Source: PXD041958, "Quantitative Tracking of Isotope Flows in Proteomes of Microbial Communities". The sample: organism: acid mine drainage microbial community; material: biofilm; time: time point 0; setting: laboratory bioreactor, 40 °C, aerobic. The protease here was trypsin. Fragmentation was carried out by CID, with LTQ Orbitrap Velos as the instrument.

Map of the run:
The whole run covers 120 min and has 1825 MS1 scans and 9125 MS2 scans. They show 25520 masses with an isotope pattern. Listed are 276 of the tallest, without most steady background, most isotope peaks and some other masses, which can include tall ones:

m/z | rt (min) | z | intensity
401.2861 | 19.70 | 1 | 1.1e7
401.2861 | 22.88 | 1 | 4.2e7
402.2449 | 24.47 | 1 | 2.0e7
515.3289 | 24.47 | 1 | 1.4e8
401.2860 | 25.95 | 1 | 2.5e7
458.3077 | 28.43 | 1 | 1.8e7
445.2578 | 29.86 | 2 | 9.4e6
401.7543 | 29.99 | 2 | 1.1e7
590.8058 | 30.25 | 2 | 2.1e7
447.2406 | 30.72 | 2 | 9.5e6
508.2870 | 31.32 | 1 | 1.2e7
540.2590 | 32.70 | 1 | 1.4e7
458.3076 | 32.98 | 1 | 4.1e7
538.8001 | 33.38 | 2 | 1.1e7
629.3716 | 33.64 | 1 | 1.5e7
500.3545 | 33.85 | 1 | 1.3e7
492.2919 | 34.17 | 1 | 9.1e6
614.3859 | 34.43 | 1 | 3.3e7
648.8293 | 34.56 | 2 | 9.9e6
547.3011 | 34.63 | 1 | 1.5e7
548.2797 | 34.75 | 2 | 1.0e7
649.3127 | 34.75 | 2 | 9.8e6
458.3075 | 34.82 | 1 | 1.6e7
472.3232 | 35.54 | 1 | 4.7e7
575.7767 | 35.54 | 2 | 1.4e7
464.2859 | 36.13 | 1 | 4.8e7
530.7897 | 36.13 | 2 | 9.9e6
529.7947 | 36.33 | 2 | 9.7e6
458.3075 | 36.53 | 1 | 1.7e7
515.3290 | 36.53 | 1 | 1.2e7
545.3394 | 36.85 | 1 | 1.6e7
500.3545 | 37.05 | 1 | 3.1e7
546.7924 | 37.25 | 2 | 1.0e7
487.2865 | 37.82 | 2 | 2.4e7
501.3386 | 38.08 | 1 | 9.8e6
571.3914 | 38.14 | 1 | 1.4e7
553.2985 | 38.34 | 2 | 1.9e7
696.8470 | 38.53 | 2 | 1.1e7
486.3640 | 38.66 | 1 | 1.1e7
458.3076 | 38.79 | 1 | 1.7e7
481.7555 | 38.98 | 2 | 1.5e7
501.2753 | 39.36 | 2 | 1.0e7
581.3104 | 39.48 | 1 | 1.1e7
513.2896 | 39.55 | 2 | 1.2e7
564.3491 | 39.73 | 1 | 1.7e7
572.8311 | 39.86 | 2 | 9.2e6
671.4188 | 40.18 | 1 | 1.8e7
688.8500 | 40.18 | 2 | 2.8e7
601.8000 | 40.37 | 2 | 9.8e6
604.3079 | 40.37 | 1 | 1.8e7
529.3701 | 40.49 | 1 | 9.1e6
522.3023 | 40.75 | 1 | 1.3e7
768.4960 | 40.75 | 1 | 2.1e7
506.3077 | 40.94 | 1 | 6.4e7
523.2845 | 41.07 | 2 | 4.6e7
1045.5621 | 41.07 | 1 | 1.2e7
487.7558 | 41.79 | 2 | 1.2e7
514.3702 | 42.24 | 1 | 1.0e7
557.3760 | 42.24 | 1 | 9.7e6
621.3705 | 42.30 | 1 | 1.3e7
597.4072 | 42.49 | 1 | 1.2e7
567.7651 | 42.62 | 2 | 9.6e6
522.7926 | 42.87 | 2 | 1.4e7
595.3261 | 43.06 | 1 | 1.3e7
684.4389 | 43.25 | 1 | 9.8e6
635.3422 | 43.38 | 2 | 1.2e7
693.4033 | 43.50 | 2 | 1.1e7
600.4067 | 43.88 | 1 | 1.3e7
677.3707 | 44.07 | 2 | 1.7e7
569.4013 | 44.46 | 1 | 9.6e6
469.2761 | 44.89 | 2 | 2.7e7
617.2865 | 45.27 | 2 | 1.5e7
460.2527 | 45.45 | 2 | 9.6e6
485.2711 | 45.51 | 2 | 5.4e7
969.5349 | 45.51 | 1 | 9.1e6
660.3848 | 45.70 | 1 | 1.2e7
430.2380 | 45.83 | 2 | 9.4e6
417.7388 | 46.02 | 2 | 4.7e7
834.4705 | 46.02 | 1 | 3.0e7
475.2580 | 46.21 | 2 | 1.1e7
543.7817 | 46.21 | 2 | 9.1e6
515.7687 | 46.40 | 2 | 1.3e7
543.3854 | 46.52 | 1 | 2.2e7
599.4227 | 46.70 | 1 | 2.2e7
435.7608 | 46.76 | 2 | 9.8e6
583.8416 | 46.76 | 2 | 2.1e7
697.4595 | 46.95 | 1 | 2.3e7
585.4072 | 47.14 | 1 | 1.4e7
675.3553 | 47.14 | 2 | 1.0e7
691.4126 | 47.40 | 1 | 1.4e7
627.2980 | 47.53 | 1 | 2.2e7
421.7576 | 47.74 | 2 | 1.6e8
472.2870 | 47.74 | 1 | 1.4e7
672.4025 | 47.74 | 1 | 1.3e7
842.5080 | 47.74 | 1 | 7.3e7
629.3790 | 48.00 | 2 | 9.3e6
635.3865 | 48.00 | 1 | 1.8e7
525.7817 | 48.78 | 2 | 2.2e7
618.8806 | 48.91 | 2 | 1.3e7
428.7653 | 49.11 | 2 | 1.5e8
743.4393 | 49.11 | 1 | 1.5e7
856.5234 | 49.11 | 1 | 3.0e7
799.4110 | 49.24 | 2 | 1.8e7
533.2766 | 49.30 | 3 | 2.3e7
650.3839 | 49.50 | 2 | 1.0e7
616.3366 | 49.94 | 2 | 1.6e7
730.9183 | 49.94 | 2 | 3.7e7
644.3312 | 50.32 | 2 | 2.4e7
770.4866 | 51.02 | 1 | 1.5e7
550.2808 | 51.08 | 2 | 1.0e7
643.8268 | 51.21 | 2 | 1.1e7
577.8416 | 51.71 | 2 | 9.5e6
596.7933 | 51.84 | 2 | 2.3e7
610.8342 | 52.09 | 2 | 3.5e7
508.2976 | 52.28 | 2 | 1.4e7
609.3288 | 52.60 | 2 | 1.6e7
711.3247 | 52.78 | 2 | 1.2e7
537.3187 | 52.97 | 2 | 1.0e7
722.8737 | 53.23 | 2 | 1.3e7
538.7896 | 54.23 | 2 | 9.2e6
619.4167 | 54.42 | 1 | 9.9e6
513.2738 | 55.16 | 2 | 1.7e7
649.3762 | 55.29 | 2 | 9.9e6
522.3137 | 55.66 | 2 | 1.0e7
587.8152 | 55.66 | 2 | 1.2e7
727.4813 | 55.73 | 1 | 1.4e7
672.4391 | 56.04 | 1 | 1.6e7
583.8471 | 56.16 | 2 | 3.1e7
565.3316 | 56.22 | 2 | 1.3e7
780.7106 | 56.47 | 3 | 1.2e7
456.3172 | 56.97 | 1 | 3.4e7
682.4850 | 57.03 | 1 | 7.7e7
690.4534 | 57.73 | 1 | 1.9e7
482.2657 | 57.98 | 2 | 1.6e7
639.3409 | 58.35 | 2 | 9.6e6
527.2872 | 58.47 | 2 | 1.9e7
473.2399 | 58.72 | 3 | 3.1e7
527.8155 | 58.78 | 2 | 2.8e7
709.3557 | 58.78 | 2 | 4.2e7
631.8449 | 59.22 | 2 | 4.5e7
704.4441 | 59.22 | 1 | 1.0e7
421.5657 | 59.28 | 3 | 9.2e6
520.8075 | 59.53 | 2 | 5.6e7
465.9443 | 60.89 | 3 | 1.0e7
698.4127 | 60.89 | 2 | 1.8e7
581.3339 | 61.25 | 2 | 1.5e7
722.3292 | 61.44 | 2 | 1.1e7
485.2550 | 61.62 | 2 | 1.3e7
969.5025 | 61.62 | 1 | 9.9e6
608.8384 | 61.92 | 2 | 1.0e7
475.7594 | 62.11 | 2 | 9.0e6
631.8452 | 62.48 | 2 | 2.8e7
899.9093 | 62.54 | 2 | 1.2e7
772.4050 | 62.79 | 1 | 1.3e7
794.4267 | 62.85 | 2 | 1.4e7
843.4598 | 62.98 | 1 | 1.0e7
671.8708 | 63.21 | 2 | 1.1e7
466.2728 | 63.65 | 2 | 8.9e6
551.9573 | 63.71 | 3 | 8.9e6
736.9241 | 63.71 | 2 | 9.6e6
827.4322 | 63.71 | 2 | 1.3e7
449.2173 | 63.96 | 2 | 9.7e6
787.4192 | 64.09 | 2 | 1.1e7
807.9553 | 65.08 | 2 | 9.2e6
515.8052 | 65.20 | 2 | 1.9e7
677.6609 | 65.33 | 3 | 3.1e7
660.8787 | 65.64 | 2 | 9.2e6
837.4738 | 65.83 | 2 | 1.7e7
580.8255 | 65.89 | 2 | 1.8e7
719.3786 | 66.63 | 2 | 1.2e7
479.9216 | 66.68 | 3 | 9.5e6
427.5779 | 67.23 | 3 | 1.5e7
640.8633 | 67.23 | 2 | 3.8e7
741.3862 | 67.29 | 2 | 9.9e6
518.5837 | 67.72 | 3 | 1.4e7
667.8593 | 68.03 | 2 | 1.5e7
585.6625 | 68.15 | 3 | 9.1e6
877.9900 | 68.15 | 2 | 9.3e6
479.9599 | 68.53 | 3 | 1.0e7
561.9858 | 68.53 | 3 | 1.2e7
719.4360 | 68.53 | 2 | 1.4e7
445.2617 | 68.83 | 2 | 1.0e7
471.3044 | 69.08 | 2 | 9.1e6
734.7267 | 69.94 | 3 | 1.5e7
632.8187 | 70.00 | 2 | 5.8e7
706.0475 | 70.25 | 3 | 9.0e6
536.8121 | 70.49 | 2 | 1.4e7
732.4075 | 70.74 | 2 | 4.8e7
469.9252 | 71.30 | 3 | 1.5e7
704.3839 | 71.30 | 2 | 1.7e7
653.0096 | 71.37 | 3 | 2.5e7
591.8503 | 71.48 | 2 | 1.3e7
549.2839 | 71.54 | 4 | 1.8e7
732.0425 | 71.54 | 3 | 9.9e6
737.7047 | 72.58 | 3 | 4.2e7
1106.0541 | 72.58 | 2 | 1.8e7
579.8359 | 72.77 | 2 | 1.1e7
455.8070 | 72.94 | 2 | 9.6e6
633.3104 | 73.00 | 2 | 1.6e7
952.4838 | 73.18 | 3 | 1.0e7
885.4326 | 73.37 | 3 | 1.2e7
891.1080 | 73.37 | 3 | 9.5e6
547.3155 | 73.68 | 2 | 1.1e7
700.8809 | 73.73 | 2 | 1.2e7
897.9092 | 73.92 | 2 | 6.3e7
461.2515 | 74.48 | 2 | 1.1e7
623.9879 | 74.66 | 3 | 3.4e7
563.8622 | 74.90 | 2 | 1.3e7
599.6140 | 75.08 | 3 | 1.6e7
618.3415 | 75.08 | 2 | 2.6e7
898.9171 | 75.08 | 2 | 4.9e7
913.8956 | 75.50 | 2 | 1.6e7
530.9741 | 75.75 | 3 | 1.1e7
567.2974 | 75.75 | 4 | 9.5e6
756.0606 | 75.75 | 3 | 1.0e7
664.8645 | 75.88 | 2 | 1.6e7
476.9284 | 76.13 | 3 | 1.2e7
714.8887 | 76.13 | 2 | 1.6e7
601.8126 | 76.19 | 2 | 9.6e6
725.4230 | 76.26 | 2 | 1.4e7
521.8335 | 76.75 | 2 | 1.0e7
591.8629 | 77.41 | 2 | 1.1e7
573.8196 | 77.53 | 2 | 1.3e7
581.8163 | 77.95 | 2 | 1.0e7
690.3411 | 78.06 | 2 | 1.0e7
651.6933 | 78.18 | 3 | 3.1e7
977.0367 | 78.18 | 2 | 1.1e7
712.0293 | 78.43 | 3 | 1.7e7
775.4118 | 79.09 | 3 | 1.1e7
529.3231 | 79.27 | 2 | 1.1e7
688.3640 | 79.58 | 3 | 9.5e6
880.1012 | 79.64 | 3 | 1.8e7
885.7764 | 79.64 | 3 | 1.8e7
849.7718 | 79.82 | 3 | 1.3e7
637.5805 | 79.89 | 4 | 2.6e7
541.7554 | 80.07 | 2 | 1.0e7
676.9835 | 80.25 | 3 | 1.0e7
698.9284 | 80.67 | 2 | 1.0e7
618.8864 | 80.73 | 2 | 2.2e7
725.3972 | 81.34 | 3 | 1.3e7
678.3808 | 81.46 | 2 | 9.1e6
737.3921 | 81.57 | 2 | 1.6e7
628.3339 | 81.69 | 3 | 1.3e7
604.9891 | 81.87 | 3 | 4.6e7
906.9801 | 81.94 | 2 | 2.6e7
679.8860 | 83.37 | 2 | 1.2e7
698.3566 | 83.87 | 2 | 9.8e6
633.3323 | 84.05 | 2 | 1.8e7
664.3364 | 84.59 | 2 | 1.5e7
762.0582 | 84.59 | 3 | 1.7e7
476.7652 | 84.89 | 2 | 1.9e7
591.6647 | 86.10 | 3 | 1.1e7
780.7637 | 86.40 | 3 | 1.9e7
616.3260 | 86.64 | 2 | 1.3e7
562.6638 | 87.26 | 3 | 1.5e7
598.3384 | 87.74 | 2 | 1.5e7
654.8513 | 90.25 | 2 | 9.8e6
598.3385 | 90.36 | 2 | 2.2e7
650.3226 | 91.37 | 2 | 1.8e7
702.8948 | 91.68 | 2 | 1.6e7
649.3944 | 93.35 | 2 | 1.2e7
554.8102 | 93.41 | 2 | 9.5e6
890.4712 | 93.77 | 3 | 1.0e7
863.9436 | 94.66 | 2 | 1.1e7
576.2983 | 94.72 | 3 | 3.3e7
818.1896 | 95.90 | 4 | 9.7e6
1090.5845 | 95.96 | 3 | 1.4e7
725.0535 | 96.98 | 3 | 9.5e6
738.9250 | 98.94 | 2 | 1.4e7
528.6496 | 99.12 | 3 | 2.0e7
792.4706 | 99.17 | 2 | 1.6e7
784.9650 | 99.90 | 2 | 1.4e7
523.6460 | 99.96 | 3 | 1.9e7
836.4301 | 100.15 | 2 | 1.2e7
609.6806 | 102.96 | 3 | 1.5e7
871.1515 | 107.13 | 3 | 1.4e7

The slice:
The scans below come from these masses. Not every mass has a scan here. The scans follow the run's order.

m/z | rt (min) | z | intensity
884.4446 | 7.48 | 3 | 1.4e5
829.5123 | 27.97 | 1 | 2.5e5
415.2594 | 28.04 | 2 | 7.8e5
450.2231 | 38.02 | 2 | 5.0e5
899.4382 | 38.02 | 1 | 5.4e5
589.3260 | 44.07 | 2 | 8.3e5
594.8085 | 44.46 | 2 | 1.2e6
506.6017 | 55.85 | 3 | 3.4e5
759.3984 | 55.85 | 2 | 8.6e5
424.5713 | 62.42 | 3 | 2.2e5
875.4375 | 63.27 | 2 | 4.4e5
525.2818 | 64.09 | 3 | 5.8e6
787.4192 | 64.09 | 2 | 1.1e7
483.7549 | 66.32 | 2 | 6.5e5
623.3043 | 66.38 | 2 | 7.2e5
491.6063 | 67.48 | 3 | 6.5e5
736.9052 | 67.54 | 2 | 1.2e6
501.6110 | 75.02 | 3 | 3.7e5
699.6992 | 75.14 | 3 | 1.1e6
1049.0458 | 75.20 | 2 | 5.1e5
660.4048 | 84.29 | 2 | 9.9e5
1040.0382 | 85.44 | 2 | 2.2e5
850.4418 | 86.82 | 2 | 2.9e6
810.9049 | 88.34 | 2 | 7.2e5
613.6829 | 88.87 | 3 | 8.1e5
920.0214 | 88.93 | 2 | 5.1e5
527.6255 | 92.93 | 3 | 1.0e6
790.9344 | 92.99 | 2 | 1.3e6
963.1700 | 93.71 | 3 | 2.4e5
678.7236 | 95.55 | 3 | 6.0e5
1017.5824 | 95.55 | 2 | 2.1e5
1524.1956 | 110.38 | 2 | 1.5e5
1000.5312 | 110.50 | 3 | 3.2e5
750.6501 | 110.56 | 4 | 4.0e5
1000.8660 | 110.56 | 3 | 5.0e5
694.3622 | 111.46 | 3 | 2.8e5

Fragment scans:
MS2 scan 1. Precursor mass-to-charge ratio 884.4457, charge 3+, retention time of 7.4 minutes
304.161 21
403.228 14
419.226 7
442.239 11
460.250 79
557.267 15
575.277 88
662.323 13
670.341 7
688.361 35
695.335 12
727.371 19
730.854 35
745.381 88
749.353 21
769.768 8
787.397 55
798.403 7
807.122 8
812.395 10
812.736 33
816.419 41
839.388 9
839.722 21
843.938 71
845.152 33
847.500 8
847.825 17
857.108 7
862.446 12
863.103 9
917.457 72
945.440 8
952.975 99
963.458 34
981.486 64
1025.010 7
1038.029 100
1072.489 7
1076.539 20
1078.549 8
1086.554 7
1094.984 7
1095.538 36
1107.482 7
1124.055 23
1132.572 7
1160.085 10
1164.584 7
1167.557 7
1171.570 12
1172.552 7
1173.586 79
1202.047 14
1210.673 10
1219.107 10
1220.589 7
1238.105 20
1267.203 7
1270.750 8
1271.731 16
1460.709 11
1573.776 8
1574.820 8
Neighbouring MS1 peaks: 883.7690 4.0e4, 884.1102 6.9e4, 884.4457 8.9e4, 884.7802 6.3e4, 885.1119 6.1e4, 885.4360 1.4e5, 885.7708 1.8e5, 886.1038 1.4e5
Peptide call: TPDPSSNPYIVFAALLM(+15.99)AGLDGVER selected as M+2
P(correct): 99%
Alternatives: none in contention
Annotated peaks: 304.16 (y2) | 403.23 (y3) | 442.24 (y4-H2O) | 460.25 (y4) | 557.27 (y5-H2O) | 575.28 (y5) | 688.36 (y6) | 727.37 (y7-H2O) | 745.38 (y7) | 798.40 (y8-H2O) | 816.42 (y8) | 862.45 (parent-CH4SO+++) | 945.44 (y9-H2O) | 963.46 (y9) | 1072.49 (b10) | 1076.54 (y10) | 1160.09 (y22-NH3++) | 1171.57 (b11) | 1460.71 (b14) | 1573.78 (b15)

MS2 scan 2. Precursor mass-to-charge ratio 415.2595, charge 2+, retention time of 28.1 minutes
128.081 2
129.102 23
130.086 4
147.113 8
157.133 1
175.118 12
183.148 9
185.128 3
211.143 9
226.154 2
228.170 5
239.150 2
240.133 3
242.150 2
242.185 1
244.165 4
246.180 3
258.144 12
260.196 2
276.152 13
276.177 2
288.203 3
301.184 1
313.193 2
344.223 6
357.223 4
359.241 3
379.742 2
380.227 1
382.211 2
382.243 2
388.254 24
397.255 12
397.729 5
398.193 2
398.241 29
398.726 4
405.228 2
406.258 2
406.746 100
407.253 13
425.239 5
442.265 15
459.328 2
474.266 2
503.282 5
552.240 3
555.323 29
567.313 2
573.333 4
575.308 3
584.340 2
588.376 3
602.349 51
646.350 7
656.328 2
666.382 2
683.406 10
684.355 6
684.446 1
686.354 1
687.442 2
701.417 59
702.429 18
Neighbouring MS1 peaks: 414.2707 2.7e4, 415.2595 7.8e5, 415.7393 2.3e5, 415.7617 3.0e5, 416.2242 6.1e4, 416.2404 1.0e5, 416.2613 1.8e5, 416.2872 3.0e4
Peptide call: KVVDAAVK
P(correct): 99%
Alternatives: none in contention
Annotated peaks: 129.10 (y1-H2O) | 130.09 (y1-NH3) | 147.11 (y1) | 211.14 (b2-NH3) | 228.17 (b2) | 242.15 (int AAV) | 246.18 (y2) | 388.25 (y4) | 406.26 (parent-H2O++) | 406.75 (parent-NH3++) | 425.24 (b4-NH3) | 442.27 (b4) | 503.28 (y5) | 567.31 (b6-NH3) | 584.34 (b6) | 602.35 (y6) | 666.38 (b7-NH3) | 683.41 (b7) | 701.42 (y7)

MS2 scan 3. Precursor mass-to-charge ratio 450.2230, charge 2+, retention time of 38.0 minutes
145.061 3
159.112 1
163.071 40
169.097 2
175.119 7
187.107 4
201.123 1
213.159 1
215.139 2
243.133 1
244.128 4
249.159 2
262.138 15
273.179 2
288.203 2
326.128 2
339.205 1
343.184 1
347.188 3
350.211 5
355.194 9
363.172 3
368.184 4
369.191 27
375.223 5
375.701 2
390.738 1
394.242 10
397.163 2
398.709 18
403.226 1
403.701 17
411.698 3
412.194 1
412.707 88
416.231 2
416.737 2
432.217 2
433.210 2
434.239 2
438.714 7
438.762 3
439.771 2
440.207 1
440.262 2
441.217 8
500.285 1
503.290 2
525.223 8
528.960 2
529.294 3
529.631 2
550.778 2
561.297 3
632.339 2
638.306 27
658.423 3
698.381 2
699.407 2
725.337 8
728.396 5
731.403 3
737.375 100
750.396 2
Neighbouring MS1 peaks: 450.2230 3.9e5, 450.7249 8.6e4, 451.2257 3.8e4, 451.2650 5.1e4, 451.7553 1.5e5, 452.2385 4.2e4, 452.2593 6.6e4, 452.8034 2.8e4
Peptide call: MGHAGAIVSG
P(correct): 99%
Alternatives: none in contention
Annotated peaks: 145.06 (y2-H2O) | 159.11 (int VS-CO) | 163.07 (y2) | 169.10 (int VS-H2O) | 187.11 (int VS) | 213.16 (int IV) | 244.13 (y3-H2O) | 262.14 (y3) | 326.13 (b3) | 347.19 (y8-H2O++) | 369.19 (b8++) | 375.22 (y4) | 375.70 (y9-H2O++) | 397.16 (b4) | 403.70 (b9-H2O++) | 412.71 (b9++) | 441.22 (parent-H2O++) | 525.22 (b6) | 638.31 (b7) | 737.38 (b8)

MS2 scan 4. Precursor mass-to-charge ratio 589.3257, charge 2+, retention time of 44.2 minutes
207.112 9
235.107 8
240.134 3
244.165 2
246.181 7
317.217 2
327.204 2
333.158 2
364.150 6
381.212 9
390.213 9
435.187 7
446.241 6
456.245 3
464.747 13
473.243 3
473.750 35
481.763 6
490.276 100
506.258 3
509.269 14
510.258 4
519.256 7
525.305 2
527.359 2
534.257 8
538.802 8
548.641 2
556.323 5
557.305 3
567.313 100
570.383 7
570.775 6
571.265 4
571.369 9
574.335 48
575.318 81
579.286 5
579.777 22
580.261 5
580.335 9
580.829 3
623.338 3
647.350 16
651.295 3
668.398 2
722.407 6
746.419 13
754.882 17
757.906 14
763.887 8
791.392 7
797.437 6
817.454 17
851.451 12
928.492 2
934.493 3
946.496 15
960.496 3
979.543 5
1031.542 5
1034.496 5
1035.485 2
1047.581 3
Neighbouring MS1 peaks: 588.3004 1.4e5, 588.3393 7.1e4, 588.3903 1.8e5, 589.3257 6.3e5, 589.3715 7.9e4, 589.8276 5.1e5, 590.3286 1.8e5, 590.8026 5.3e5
Peptide call: TPKEVIEYAK
P(correct): 99%
Alternatives: none in contention
Annotated peaks: 327.20 (b3) | 364.15 (int EYA) | 381.21 (y3) | 390.21 (b7-H2O++) | 456.25 (b4) | 481.76 (y8-NH3++) | 490.28 (y8++) | 510.26 (y4) | 538.80 (y9++) | 623.34 (y5) | 668.40 (b6) | 722.41 (y6) | 797.44 (b7) | 851.45 (y7) | 960.50 (b8) | 979.54 (y8) | 1031.54 (b9)

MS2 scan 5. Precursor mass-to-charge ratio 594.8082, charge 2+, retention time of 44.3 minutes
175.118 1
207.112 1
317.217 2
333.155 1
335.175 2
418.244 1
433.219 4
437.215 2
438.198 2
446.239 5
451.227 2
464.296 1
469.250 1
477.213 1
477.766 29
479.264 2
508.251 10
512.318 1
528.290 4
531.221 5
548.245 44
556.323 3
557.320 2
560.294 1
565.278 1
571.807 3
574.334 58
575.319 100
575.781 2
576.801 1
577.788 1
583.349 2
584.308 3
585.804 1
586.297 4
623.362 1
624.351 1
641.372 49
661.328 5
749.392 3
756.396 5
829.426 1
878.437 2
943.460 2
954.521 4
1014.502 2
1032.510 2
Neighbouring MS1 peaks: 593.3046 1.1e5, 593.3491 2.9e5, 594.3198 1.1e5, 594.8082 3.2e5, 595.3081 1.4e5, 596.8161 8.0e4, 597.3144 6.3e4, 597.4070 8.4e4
Peptide call: RFEDLPANAR
P(correct): 99%
Alternatives: none in contention
Annotated peaks: 175.12 (y1) | 433.22 (b3) | 508.25 (y9-NH3++) | 528.29 (y5) | 531.22 (b4-NH3) | 548.25 (b4) | 585.80 (parent-H2O++) | 586.30 (parent-NH3++) | 624.35 (y6-NH3) | 641.37 (y6) | 661.33 (b5) | 756.40 (y7) | 829.43 (b7) | 943.46 (b8) | 1014.50 (b9) | 1032.51 (y9)

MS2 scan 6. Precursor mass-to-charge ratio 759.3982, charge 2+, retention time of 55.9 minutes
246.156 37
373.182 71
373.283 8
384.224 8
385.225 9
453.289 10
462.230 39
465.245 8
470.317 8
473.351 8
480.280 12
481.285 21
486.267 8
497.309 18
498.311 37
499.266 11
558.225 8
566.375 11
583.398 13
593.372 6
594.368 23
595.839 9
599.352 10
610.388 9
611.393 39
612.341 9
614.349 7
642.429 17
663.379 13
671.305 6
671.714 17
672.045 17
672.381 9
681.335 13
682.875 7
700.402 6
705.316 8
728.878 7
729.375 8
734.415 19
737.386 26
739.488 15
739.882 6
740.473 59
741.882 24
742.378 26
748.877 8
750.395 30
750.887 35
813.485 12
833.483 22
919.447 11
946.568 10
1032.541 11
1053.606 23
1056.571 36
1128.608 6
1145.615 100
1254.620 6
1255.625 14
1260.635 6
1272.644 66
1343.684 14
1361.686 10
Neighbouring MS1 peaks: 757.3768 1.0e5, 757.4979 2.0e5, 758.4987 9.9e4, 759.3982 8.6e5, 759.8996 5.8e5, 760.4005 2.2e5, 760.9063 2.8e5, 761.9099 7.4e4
Peptide call: RTDLLTINESEAR
P(correct): 99%
Alternatives: none in contention
Annotated peaks: 246.16 (y2) | 373.18 (b3) | 462.23 (y4) | 486.27 (b4) | 599.35 (b5) | 700.40 (b6) | 705.32 (y6) | 750.40 (parent-H2O++) | 750.89 (parent-NH3++) | 813.49 (b7) | 919.45 (y8) | 1032.54 (y9) | 1056.57 (b9) | 1145.62 (y10) | 1254.62 (b11-H2O) | 1255.63 (b11-NH3) | 1260.64 (y11) | 1272.64 (b11) | 1343.68 (b12) | 1361.69 (y12)

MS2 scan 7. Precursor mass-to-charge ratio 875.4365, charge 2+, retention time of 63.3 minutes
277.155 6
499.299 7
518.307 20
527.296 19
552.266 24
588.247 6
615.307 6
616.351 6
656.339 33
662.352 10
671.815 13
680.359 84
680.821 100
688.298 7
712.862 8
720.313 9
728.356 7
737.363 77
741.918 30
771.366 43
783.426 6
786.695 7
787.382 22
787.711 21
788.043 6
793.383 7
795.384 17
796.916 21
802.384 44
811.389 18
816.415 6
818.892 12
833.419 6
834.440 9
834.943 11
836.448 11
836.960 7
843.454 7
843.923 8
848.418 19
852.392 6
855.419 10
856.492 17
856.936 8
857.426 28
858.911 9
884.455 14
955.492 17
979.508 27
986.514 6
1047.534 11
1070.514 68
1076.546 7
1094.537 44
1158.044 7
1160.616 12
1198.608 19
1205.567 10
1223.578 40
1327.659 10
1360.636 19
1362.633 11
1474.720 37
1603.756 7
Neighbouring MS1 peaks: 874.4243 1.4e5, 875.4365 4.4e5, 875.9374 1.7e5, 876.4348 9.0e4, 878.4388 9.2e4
Peptide call: LYIHEDIADKFEEK
P(correct): 99%
Alternatives: none in contention
Annotated peaks: 277.16 (b2) | 499.30 (a4) | 527.30 (b4) | 552.27 (y4) | 656.34 (b5) | 662.35 (y5-H2O) | 671.82 (y11-H2O++) | 680.36 (y5) | 680.82 (y11++) | 728.36 (y12-H2O++) | 737.36 (y12++) | 771.37 (b6) | 793.38 (b13-H2O++) | 795.38 (y6) | 802.38 (b13++) | 818.89 (y13++) | 848.42 (y7-H2O) | 884.46 (b7) | 955.49 (b8) | 979.51 (y8) | 1070.51 (b9) | 1094.54 (y9) | 1198.61 (b10) | 1205.57 (y10-H2O) | 1223.58 (y10) | 1327.66 (b11-H2O) | 1360.64 (y11) | 1474.72 (b12) | 1603.76 (b13)

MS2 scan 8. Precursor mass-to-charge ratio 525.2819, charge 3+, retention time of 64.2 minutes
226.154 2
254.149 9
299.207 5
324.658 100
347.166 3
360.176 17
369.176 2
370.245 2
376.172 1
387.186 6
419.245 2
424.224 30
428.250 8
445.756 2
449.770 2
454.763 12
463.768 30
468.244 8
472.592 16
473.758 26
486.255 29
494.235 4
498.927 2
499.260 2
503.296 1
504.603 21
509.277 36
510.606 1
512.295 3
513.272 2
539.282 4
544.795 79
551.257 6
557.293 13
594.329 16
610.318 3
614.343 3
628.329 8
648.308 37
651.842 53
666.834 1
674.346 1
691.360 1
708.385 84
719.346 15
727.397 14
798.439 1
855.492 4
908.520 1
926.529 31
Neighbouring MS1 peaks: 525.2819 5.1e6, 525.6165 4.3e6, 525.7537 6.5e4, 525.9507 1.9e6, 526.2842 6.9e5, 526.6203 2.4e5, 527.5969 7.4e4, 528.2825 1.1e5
Peptide call: GTLN(+0.98)VAAVKAPGFGDR
P(correct): 99%
Alternatives: none in contention
Annotated peaks: 254.15 (b3-H2O) | 299.21 (int AVK) | 324.66 (y6++) | 347.17 (y3) | 360.18 (y7++) | 369.18 (b4-H2O) | 370.25 (int AAVK) | 387.19 (b4) | 419.25 (b9-H2O++) | 424.22 (y8++) | 428.25 (b9++) | 454.76 (b10-H2O++) | 463.77 (b10++) | 468.24 (b5-H2O) | 472.59 (y14+++) | 473.76 (y9++) | 486.26 (b5) | 494.24 (y4) | 509.28 (y10++) | 512.30 (b11++) | 539.28 (b6-H2O) | 544.80 (y11++) | 551.26 (y5) | 557.29 (b6) | 594.33 (y12++) | 610.32 (b7-H2O) | 614.34 (b13++) | 628.33 (b7) | 648.31 (y6) | 651.84 (y13++) | 691.36 (b15-H2O++) | 708.39 (y14++) | 719.35 (y7) | 727.40 (b8) | 855.49 (b9) | 908.52 (b10-H2O) | 926.53 (b10)

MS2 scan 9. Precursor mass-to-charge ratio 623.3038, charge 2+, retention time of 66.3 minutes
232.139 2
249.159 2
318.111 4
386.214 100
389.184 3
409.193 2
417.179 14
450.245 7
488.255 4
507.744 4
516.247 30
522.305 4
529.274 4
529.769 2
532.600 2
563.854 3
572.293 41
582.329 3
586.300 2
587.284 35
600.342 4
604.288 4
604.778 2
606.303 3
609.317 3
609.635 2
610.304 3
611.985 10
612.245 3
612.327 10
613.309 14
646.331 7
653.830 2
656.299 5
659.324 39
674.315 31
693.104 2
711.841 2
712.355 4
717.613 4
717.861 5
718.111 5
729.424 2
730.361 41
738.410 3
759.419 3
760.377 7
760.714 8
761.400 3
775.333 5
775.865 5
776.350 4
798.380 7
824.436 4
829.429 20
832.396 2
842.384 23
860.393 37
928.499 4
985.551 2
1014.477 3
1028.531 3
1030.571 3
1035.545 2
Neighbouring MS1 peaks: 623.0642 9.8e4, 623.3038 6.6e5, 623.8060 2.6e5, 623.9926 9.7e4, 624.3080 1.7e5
Peptide call: GMEVVASWPGGR
P(correct): 99%
Alternatives: none in contention
Annotated peaks: 232.14 (y2) | 318.11 (b3) | 386.21 (y4) | 389.18 (a4) | 417.18 (b4) | 488.26 (a5) | 516.25 (b5) | 529.27 (y10++) | 572.29 (y5) | 587.28 (b6) | 656.30 (b7-H2O) | 659.32 (y6) | 674.32 (b7) | 712.36 (y7-H2O) | 730.36 (y7) | 829.43 (y8) | 832.40 (a8) | 842.38 (b8-H2O) | 860.39 (b8) | 928.50 (y9) | 1014.48 (b10)

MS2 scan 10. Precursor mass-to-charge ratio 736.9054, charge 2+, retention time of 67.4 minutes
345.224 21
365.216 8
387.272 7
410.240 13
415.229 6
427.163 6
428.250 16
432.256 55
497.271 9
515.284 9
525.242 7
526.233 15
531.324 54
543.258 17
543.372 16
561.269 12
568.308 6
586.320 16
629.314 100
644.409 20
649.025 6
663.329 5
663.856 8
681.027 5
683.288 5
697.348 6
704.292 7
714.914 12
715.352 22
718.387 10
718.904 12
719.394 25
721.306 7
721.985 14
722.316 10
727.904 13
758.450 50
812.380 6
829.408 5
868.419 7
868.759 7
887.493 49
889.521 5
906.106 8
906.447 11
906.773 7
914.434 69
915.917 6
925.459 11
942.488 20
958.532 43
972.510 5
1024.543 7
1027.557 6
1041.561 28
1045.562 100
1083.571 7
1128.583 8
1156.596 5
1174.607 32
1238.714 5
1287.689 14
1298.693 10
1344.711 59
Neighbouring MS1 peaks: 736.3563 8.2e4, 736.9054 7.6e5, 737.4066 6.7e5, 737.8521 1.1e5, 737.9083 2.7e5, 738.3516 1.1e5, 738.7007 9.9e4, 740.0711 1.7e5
Peptide call: KGLESAENIVSGLR
P(correct): 99%
Alternatives: none in contention
Annotated peaks: 345.22 (y3) | 410.24 (b4-H2O) | 415.23 (y4-NH3) | 428.25 (b4) | 432.26 (y4) | 497.27 (b5-H2O) | 515.28 (b5) | 531.32 (y5) | 568.31 (b6-H2O) | 586.32 (b6) | 644.41 (y6) | 663.86 (y13-H2O++) | 697.35 (b7-H2O) | 727.90 (parent-H2O++) | 758.45 (y7) | 812.38 (b8-NH3) | 829.41 (b8) | 887.49 (y8) | 925.46 (b9-NH3) | 942.49 (b9) | 958.53 (y9) | 1027.56 (y10-H2O) | 1041.56 (b10) | 1045.56 (y10) | 1128.58 (b11) | 1156.60 (y11-H2O) | 1174.61 (y11) | 1287.69 (y12) | 1298.69 (b13) | 1344.71 (y13)

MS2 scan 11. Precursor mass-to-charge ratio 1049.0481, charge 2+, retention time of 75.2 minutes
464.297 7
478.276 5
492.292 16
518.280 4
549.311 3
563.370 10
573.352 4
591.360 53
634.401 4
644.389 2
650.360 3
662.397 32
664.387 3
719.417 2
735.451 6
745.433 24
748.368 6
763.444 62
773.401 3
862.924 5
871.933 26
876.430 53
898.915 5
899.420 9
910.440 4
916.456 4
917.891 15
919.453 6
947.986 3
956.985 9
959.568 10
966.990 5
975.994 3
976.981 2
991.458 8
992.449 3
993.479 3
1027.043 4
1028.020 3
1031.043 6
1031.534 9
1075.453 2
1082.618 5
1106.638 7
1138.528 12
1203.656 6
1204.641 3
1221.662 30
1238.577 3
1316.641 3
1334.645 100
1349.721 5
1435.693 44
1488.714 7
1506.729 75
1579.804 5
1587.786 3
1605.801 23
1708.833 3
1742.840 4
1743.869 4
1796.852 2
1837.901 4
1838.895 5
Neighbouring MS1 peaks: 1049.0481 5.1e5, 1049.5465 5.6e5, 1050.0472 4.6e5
Peptide call: ALGLHVATPVFDGATEEEIK
P(correct): 99%
Alternatives: none in contention
Annotated peaks: 464.30 (a5) | 492.29 (b5) | 518.28 (y4) | 563.37 (a6) | 573.35 (b6-H2O) | 591.36 (b6) | 634.40 (a7) | 644.39 (b7-H2O) | 662.40 (b7) | 735.45 (a8) | 745.43 (b8-H2O) | 748.37 (y6) | 763.44 (b8) | 862.92 (y16-H2O++) | 871.93 (y16++) | 876.43 (y8) | 910.44 (b18-H2O++) | 919.45 (b18++) | 947.99 (y18-H2O++) | 956.99 (y18++) | 959.57 (b10) | 966.99 (b19-H2O++) | 975.99 (b19++) | 991.46 (y9) | 1106.64 (b11) | 1138.53 (y10) | 1203.66 (b12-H2O) | 1221.66 (b12) | 1316.64 (y12-H2O) | 1334.65 (y12) | 1349.72 (b14) | 1435.69 (y13) | 1488.71 (y14-H2O) | 1506.73 (y14) | 1579.80 (b16) | 1587.79 (y15-H2O) | 1605.80 (y15) | 1837.90 (b18) | 1838.90 (b18 13C)

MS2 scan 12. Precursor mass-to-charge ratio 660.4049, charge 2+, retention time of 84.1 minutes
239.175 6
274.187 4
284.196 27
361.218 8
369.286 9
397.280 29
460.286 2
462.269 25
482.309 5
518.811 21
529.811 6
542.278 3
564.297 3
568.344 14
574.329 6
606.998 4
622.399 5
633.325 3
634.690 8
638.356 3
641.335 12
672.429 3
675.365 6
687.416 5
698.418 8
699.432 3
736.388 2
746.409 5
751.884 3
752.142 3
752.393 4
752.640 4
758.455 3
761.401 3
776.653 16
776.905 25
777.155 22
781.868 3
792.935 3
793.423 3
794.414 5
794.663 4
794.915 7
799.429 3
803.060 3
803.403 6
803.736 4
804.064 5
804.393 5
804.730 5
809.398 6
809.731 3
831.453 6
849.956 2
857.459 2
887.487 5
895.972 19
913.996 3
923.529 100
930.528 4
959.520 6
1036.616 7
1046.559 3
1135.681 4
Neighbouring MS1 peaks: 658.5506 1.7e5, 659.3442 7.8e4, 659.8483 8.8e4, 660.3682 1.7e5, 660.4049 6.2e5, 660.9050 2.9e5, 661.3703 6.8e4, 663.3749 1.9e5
Peptide call: AIVLPQPEALLR
P(correct): 90%
Alternatives: none in contention
Annotated peaks: 284.20 (b3) | 369.29 (a4) | 397.28 (b4) | 462.27 (y8++) | 518.81 (y9++) | 568.34 (y10++) | 698.42 (y6) | 831.45 (b8-NH3) | 923.53 (y8) | 1036.62 (y9) | 1135.68 (y10)

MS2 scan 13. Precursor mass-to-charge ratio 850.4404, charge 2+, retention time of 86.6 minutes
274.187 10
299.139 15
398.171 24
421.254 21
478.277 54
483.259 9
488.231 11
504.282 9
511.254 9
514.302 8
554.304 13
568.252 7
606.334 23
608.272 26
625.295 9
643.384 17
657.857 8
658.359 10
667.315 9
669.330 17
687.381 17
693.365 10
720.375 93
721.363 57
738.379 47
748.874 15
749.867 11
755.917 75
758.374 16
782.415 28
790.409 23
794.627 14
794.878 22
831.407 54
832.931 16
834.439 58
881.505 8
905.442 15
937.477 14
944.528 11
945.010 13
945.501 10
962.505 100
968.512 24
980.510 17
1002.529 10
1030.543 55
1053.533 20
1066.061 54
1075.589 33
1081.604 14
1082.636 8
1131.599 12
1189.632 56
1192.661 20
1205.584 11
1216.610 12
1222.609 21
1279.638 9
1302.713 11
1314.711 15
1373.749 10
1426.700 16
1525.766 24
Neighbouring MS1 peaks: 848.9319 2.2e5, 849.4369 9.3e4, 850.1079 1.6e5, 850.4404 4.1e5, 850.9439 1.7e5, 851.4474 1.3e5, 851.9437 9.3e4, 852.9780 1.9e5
Peptide call: YYALNLIENQGFVR
P(correct): 99%
Alternatives: none in contention
Annotated peaks: 274.19 (y2) | 299.14 (a2) | 398.17 (b3) | 421.25 (y3) | 478.28 (y4) | 483.26 (a4) | 511.25 (b4) | 606.33 (y5) | 608.27 (b5-NH3) | 625.30 (b5) | 687.38 (y12++) | 720.38 (y6) | 738.38 (b6) | 831.41 (y7-H2O) | 834.44 (b7-NH3) | 962.51 (y8) | 980.51 (b8) | 1075.59 (y9) | 1189.63 (y10) | 1205.58 (b10-NH3) | 1222.61 (b10) | 1279.64 (b11) | 1302.71 (y11) | 1373.75 (y12) | 1426.70 (b12) | 1525.77 (b13)

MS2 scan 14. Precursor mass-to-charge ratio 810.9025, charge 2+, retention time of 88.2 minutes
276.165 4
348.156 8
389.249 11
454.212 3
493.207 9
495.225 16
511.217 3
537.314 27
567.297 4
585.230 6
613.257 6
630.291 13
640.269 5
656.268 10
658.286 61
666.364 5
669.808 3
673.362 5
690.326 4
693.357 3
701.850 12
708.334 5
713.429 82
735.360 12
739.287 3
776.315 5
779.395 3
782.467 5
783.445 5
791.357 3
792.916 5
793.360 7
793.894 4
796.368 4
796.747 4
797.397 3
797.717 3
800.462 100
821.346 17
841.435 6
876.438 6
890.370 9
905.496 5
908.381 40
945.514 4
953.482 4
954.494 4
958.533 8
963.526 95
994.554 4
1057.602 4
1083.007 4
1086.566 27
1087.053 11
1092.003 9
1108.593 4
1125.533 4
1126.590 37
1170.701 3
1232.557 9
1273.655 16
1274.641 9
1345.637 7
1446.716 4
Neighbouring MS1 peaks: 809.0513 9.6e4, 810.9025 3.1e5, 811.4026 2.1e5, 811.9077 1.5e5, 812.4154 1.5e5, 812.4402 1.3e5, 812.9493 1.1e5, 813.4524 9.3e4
Peptide call: AFEFYYSPNLLTR
P(correct): 99%
Alternatives: none in contention
Annotated peaks: 276.17 (y2) | 348.16 (b3) | 389.25 (y3) | 495.23 (b4) | 511.22 (int YYSP) | 630.29 (a5) | 640.27 (b5-H2O) | 658.29 (b5) | 701.85 (y11++) | 713.43 (y6) | 783.45 (y7-NH3) | 800.46 (y7) | 821.35 (b6) | 890.37 (b7-H2O) | 908.38 (b7) | 945.51 (y8-H2O) | 963.53 (y8) | 1108.59 (y9-H2O) | 1126.59 (y9) | 1232.56 (b10) | 1273.66 (y10) | 1345.64 (b11) | 1446.72 (b12)

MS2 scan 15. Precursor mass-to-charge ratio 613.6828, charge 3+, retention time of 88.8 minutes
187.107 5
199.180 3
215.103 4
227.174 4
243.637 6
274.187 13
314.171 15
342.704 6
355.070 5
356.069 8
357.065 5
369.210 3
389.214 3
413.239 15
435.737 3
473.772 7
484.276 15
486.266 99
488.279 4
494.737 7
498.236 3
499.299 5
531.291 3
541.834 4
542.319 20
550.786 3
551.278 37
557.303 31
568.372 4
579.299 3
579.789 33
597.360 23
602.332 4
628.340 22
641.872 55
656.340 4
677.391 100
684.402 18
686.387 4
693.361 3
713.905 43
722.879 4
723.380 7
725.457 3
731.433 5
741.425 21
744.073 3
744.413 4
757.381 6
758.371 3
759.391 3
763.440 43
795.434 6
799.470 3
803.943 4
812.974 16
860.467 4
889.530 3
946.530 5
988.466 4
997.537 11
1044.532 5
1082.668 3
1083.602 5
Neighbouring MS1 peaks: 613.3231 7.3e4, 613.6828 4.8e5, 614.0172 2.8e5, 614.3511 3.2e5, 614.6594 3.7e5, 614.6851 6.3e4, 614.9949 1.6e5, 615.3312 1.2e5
Peptide call: DVVVALKPFLEAAPDVR
P(correct): 99%
Alternatives: none in contention
Annotated peaks: 187.11 (a2) | 215.10 (b2) | 243.64 (y4++) | 274.19 (y2) | 314.17 (b3) | 389.21 (y3) | 413.24 (b4) | 435.74 (y8++) | 484.28 (b5) | 486.27 (y4) | 541.83 (b10++) | 542.32 (y15+++) | 557.30 (y5) | 597.36 (b6) | 628.34 (y6) | 641.87 (b12++) | 677.39 (b13++) | 713.91 (y13++) | 725.46 (b7) | 757.38 (y7) | 763.44 (y14++) | 812.97 (y15++) | 1082.67 (b10)

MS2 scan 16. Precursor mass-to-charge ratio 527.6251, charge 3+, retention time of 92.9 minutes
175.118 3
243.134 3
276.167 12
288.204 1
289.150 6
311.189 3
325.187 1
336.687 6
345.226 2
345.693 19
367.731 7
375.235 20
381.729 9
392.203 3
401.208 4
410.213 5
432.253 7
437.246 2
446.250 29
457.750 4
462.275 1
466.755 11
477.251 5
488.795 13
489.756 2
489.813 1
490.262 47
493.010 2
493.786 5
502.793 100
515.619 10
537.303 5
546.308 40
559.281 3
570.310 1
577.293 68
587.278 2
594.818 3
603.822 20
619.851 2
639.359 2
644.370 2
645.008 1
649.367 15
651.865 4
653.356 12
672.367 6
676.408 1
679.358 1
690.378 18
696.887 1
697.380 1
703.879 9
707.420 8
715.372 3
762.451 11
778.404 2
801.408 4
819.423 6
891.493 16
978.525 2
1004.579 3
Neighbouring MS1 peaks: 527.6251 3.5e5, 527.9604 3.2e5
Peptide call: GIDHLILELSDVTR
P(correct): 99%
Alternatives: none in contention
Annotated peaks: 175.12 (y1) | 243.13 (int LE) | 276.17 (y2) | 289.15 (y5++) | 325.19 (b6++) | 336.69 (y6-H2O++) | 345.69 (y6++) | 375.24 (y3) | 381.73 (b7++) | 401.21 (y7-H2O++) | 410.21 (y7++) | 437.25 (b8-H2O++) | 446.25 (b8++) | 457.75 (y8-H2O++) | 466.76 (y8++) | 490.26 (y4) | 493.79 (b9-H2O++) | 502.79 (b9++) | 537.30 (b10-H2O++) | 546.31 (b10++) | 559.28 (y5-H2O) | 577.29 (y5) | 594.82 (b11-H2O++) | 603.82 (b11++) | 639.36 (y11-H2O++) | 649.37 (b6) | 653.36 (b12++) | 672.37 (y6-H2O) | 690.38 (y6) | 703.88 (b13++) | 762.45 (b7) | 801.41 (y7-H2O) | 819.42 (y7) | 891.49 (b8) | 1004.58 (b9)

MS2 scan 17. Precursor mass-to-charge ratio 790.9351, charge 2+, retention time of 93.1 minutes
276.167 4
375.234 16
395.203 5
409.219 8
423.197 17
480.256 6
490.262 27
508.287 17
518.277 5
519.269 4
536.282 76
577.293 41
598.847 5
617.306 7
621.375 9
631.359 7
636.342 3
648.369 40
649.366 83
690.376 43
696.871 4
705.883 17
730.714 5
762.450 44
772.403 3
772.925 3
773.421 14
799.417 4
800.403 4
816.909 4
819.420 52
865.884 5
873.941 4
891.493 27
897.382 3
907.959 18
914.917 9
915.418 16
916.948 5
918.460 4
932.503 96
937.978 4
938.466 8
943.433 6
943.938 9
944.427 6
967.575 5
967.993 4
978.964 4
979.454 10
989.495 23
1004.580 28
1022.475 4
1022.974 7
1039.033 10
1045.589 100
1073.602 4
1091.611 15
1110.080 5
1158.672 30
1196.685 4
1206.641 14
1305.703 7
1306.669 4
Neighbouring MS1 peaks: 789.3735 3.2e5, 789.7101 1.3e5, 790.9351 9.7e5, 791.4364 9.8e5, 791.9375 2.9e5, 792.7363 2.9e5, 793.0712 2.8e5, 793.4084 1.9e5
The same neutral mass as scan 16, in a different charge state and at about the same time. Shared peaks include that scan's b8, b9, y2, y3, y4, y5, y6 and y7.
Peptide call: GIDHLILELSDVTR
P(correct): 99%
Alternatives: none in contention
Annotated peaks: 276.17 (y2) | 375.23 (y3) | 395.20 (a4) | 423.20 (b4) | 490.26 (y4) | 508.29 (a5) | 518.28 (b5-H2O) | 536.28 (b5) | 577.29 (y5) | 621.38 (a6) | 631.36 (b6-H2O) | 648.37 (y11++) | 649.37 (b6) | 690.38 (y6) | 696.87 (y12-H2O++) | 705.88 (y12++) | 762.45 (b7) | 819.42 (y7) | 891.49 (b8) | 932.50 (y8) | 1004.58 (b9) | 1045.59 (y9) | 1073.60 (b10-H2O) | 1091.61 (b10) | 1158.67 (y10) | 1206.64 (b11) | 1305.70 (b12)

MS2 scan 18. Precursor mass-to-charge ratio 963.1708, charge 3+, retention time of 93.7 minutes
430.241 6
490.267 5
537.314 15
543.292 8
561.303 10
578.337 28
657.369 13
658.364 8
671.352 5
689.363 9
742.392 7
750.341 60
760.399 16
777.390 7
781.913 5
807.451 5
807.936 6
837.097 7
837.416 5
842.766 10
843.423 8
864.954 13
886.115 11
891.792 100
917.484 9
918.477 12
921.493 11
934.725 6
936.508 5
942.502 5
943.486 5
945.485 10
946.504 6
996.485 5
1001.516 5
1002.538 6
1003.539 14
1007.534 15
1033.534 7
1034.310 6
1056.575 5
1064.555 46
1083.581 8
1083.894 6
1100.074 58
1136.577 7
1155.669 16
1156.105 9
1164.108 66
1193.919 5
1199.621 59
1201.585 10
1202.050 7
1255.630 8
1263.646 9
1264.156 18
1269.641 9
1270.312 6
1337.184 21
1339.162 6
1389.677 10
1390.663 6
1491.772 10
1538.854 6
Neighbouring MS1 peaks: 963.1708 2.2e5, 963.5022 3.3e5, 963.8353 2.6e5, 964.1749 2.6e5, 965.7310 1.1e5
Peptide call: TIFQAQANATLDTLEDPKAMIAQQLR
P(correct): 99%
Alternatives: none in contention
Annotated peaks: 430.24 (y7++) | 490.27 (b4) | 543.29 (b5-H2O) | 561.30 (b5) | 578.34 (y10++) | 671.35 (b6-H2O) | 689.36 (b6) | 742.39 (b7-H2O) | 760.40 (b7) | 842.77 (y23+++) | 864.95 (y15++) | 891.79 (y24+++) | 917.48 (a9) | 921.49 (y16++) | 945.49 (b9) | 1007.53 (y18++) | 1064.56 (y19++) | 1100.07 (y20++) | 1155.67 (y10) | 1164.11 (y21++) | 1199.62 (y22++) | 1263.65 (y23++) | 1264.16 (y23++ 13C) | 1337.18 (y24++)

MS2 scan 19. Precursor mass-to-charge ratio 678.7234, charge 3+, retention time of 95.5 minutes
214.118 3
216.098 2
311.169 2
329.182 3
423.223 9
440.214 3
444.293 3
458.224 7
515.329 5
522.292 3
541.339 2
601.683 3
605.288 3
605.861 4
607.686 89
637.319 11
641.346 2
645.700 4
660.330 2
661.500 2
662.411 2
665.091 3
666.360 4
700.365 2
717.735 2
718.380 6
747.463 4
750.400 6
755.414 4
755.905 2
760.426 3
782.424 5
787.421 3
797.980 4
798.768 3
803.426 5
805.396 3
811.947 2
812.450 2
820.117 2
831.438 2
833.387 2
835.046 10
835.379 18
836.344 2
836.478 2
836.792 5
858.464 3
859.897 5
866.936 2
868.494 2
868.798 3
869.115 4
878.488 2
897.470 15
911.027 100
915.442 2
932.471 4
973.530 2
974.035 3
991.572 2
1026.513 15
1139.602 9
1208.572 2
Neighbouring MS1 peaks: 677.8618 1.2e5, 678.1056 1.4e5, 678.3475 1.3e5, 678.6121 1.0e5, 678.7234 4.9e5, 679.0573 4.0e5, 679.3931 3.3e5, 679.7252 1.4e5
Peptide call: VNPETGLLQ(+0.98)PLKEVAGIVR
P(correct): 98%
Alternatives: none in contention
Annotated peaks: 214.12 (b2) | 311.17 (b3) | 440.21 (b4) | 444.29 (y4) | 515.33 (y5) | 541.34 (y10++) | 605.86 (y11++) | 607.69 (y17+++) | 645.70 (y18+++) | 747.46 (y14++) | 760.43 (b14++) | 787.42 (b15-NH3++) | 797.98 (y15++) | 911.03 (y17++)

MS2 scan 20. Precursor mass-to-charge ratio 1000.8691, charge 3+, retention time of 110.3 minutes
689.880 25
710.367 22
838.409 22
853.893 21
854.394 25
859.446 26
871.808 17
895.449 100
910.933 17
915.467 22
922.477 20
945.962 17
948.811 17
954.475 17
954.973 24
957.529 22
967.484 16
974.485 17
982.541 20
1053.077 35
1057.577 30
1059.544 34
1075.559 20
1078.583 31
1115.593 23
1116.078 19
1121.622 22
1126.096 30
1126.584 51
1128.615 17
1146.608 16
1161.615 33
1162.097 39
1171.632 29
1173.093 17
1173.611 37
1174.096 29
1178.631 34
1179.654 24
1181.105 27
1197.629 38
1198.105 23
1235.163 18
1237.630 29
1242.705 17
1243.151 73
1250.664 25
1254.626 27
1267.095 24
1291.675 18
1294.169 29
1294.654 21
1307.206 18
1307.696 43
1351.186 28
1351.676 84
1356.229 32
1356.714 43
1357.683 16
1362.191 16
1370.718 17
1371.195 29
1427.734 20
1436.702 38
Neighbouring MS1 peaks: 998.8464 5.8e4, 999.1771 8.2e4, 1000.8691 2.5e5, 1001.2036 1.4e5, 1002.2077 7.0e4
Peptide call: GTVEKQ(+0.98)TVITLTSFDKELLGQFSSEIK selected as M+1
P(correct): 70%
Alternatives: GTVEKQTVITLTSFDKELLGQFSSEIK selected as M+2 (confidence 15%)
A deamidated peptide is hard to tell from a heavier isotope of the unmodified one.
Annotated peaks for the first candidate: 689.88 (y12++) | 710.37 (y6) | 895.45 (y8) | 957.53 (b9) | 1053.08 (b19++) | 1078.58 (y19++) | 1121.62 (y10) | 1178.63 (y21++) | 1243.15 (y22++) | 1250.66 (y11) | 1307.21 (y23++) | 1362.19 (b25-NH3++) | 1370.72 (b25++)

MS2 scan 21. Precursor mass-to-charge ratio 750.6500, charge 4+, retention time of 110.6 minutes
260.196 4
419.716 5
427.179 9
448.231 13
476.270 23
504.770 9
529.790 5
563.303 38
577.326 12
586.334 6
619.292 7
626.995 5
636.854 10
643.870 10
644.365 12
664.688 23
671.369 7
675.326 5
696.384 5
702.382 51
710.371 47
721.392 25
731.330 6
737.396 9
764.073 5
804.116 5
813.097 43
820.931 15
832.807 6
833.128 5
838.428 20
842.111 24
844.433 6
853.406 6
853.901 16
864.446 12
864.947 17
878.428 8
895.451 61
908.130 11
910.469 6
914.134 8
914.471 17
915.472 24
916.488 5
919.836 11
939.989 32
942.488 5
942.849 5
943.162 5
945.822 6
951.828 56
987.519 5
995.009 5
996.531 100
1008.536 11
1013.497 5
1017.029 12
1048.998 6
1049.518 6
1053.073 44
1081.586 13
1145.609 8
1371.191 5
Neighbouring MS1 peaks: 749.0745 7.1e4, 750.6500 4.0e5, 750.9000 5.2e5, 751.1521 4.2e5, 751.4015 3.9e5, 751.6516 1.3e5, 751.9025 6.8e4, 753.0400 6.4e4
Peptide call: GTVEKQ(+0.98)TVITLTSFDKELLGQFSSEIK
P(correct): 90%
Alternatives: none in contention
Annotated peaks: 260.20 (y2) | 419.72 (y7++) | 448.23 (y8++) | 476.27 (y4) | 504.77 (y9++) | 529.79 (b10++) | 563.30 (y5) | 577.33 (b11-H2O++) | 586.33 (b11++) | 627.00 (b17+++) | 636.85 (b12++) | 664.69 (b18+++) | 671.37 (b13-H2O++) | 702.38 (b19+++) | 710.37 (y6) | 721.39 (b20+++) | 764.07 (b21+++) | 813.10 (b22+++) | 820.93 (y14++) | 838.43 (y7) | 842.11 (b23+++) | 844.43 (b8) | 864.45 (y15++) | 864.95 (y15++ 13C) | 878.43 (y8-NH3) | 895.45 (y8) | 914.13 (b25+++) | 914.47 (b25+++ 13C) | 939.99 (b17++) | 951.83 (b26+++) | 987.52 (b18-H2O++) | 996.53 (b18++) | 1008.54 (y9) | 1053.07 (b19++) | 1081.59 (b20++) | 1145.61 (b21++)

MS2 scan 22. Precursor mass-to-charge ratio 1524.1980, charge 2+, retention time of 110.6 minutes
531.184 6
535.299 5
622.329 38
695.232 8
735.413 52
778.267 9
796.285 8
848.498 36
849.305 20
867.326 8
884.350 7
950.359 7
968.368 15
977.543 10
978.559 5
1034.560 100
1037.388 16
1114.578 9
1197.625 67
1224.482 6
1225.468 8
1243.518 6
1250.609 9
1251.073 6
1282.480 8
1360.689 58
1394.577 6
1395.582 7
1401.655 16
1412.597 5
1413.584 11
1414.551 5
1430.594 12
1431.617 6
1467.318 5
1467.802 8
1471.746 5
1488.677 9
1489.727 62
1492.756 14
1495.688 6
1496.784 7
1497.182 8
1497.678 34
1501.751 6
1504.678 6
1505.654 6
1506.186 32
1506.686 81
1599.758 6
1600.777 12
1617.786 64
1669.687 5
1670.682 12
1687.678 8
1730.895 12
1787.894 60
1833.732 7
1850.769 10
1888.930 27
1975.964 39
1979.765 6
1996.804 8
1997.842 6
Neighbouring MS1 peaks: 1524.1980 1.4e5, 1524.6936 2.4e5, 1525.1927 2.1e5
Peptide call: no peptide assigned

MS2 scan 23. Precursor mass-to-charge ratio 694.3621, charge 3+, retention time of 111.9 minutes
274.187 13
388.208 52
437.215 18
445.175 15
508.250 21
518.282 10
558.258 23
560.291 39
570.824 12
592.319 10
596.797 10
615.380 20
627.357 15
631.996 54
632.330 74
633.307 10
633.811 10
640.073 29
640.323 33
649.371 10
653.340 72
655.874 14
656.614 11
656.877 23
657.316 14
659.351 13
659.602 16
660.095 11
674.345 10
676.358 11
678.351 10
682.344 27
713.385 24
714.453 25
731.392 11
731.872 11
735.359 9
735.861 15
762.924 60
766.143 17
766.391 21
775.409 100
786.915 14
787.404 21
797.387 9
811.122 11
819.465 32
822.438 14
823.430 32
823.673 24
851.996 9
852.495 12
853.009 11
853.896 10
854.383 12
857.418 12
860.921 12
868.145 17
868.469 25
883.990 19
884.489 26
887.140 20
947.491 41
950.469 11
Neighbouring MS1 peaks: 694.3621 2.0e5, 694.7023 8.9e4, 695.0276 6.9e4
Peptide call: SVPASEVDIFFLPGIAFDR selected as M+1
P(correct): 80%
Alternatives: none in contention
Annotated peaks: 388.21 (y7++) | 437.22 (y3) | 508.25 (y4) | 518.28 (y9++) | 632.00 (y17+++) | 632.33 (y17+++ 13C) | 678.35 (y6) | 775.41 (y7) | 947.49 (y17++)

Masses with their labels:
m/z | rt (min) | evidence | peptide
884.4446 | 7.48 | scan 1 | TPDPSSNPYIVFAALLM(+15.99)AGLDGVER selected as M+2
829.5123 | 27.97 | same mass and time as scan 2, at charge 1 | KVVDAAVK
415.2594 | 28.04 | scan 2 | KVVDAAVK
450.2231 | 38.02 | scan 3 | MGHAGAIVSG
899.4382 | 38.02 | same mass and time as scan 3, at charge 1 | MGHAGAIVSG
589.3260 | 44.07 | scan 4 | TPKEVIEYAK
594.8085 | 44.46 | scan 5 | RFEDLPANAR
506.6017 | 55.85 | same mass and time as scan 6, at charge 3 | RTDLLTINESEAR
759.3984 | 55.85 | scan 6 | RTDLLTINESEAR
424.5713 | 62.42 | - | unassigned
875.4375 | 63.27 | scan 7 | LYIHEDIADKFEEK
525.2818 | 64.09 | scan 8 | GTLN(+0.98)VAAVKAPGFGDR
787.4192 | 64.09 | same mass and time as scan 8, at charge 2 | GTLN(+0.98)VAAVKAPGFGDR
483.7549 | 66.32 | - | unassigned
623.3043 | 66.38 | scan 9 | GMEVVASWPGGR
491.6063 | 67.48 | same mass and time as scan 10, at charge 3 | KGLESAENIVSGLR
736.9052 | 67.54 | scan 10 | KGLESAENIVSGLR
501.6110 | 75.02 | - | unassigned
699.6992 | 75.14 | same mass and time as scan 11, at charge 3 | ALGLHVATPVFDGATEEEIK
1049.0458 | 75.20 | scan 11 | ALGLHVATPVFDGATEEEIK
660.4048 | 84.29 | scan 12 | AIVLPQPEALLR
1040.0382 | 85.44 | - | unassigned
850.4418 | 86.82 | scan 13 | YYALNLIENQGFVR
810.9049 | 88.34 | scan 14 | AFEFYYSPNLLTR
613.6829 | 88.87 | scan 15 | DVVVALKPFLEAAPDVR
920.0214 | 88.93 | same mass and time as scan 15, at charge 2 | DVVVALKPFLEAAPDVR
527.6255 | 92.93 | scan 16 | GIDHLILELSDVTR
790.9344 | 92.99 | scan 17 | GIDHLILELSDVTR
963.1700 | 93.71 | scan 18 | TIFQAQANATLDTLEDPKAMIAQQLR
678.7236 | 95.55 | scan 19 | VNPETGLLQ(+0.98)PLKEVAGIVR
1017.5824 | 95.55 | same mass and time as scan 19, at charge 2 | VNPETGLLQ(+0.98)PLKEVAGIVR
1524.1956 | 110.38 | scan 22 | unassigned
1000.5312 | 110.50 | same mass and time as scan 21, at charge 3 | GTVEKQ(+0.98)TVITLTSFDKELLGQFSSEIK
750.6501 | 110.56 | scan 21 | GTVEKQ(+0.98)TVITLTSFDKELLGQFSSEIK
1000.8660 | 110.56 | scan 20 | GTVEKQ(+0.98)TVITLTSFDKELLGQFSSEIK selected as M+1 (uncertain)
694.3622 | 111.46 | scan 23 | SVPASEVDIFFLPGIAFDR selected as M+1 (uncertain)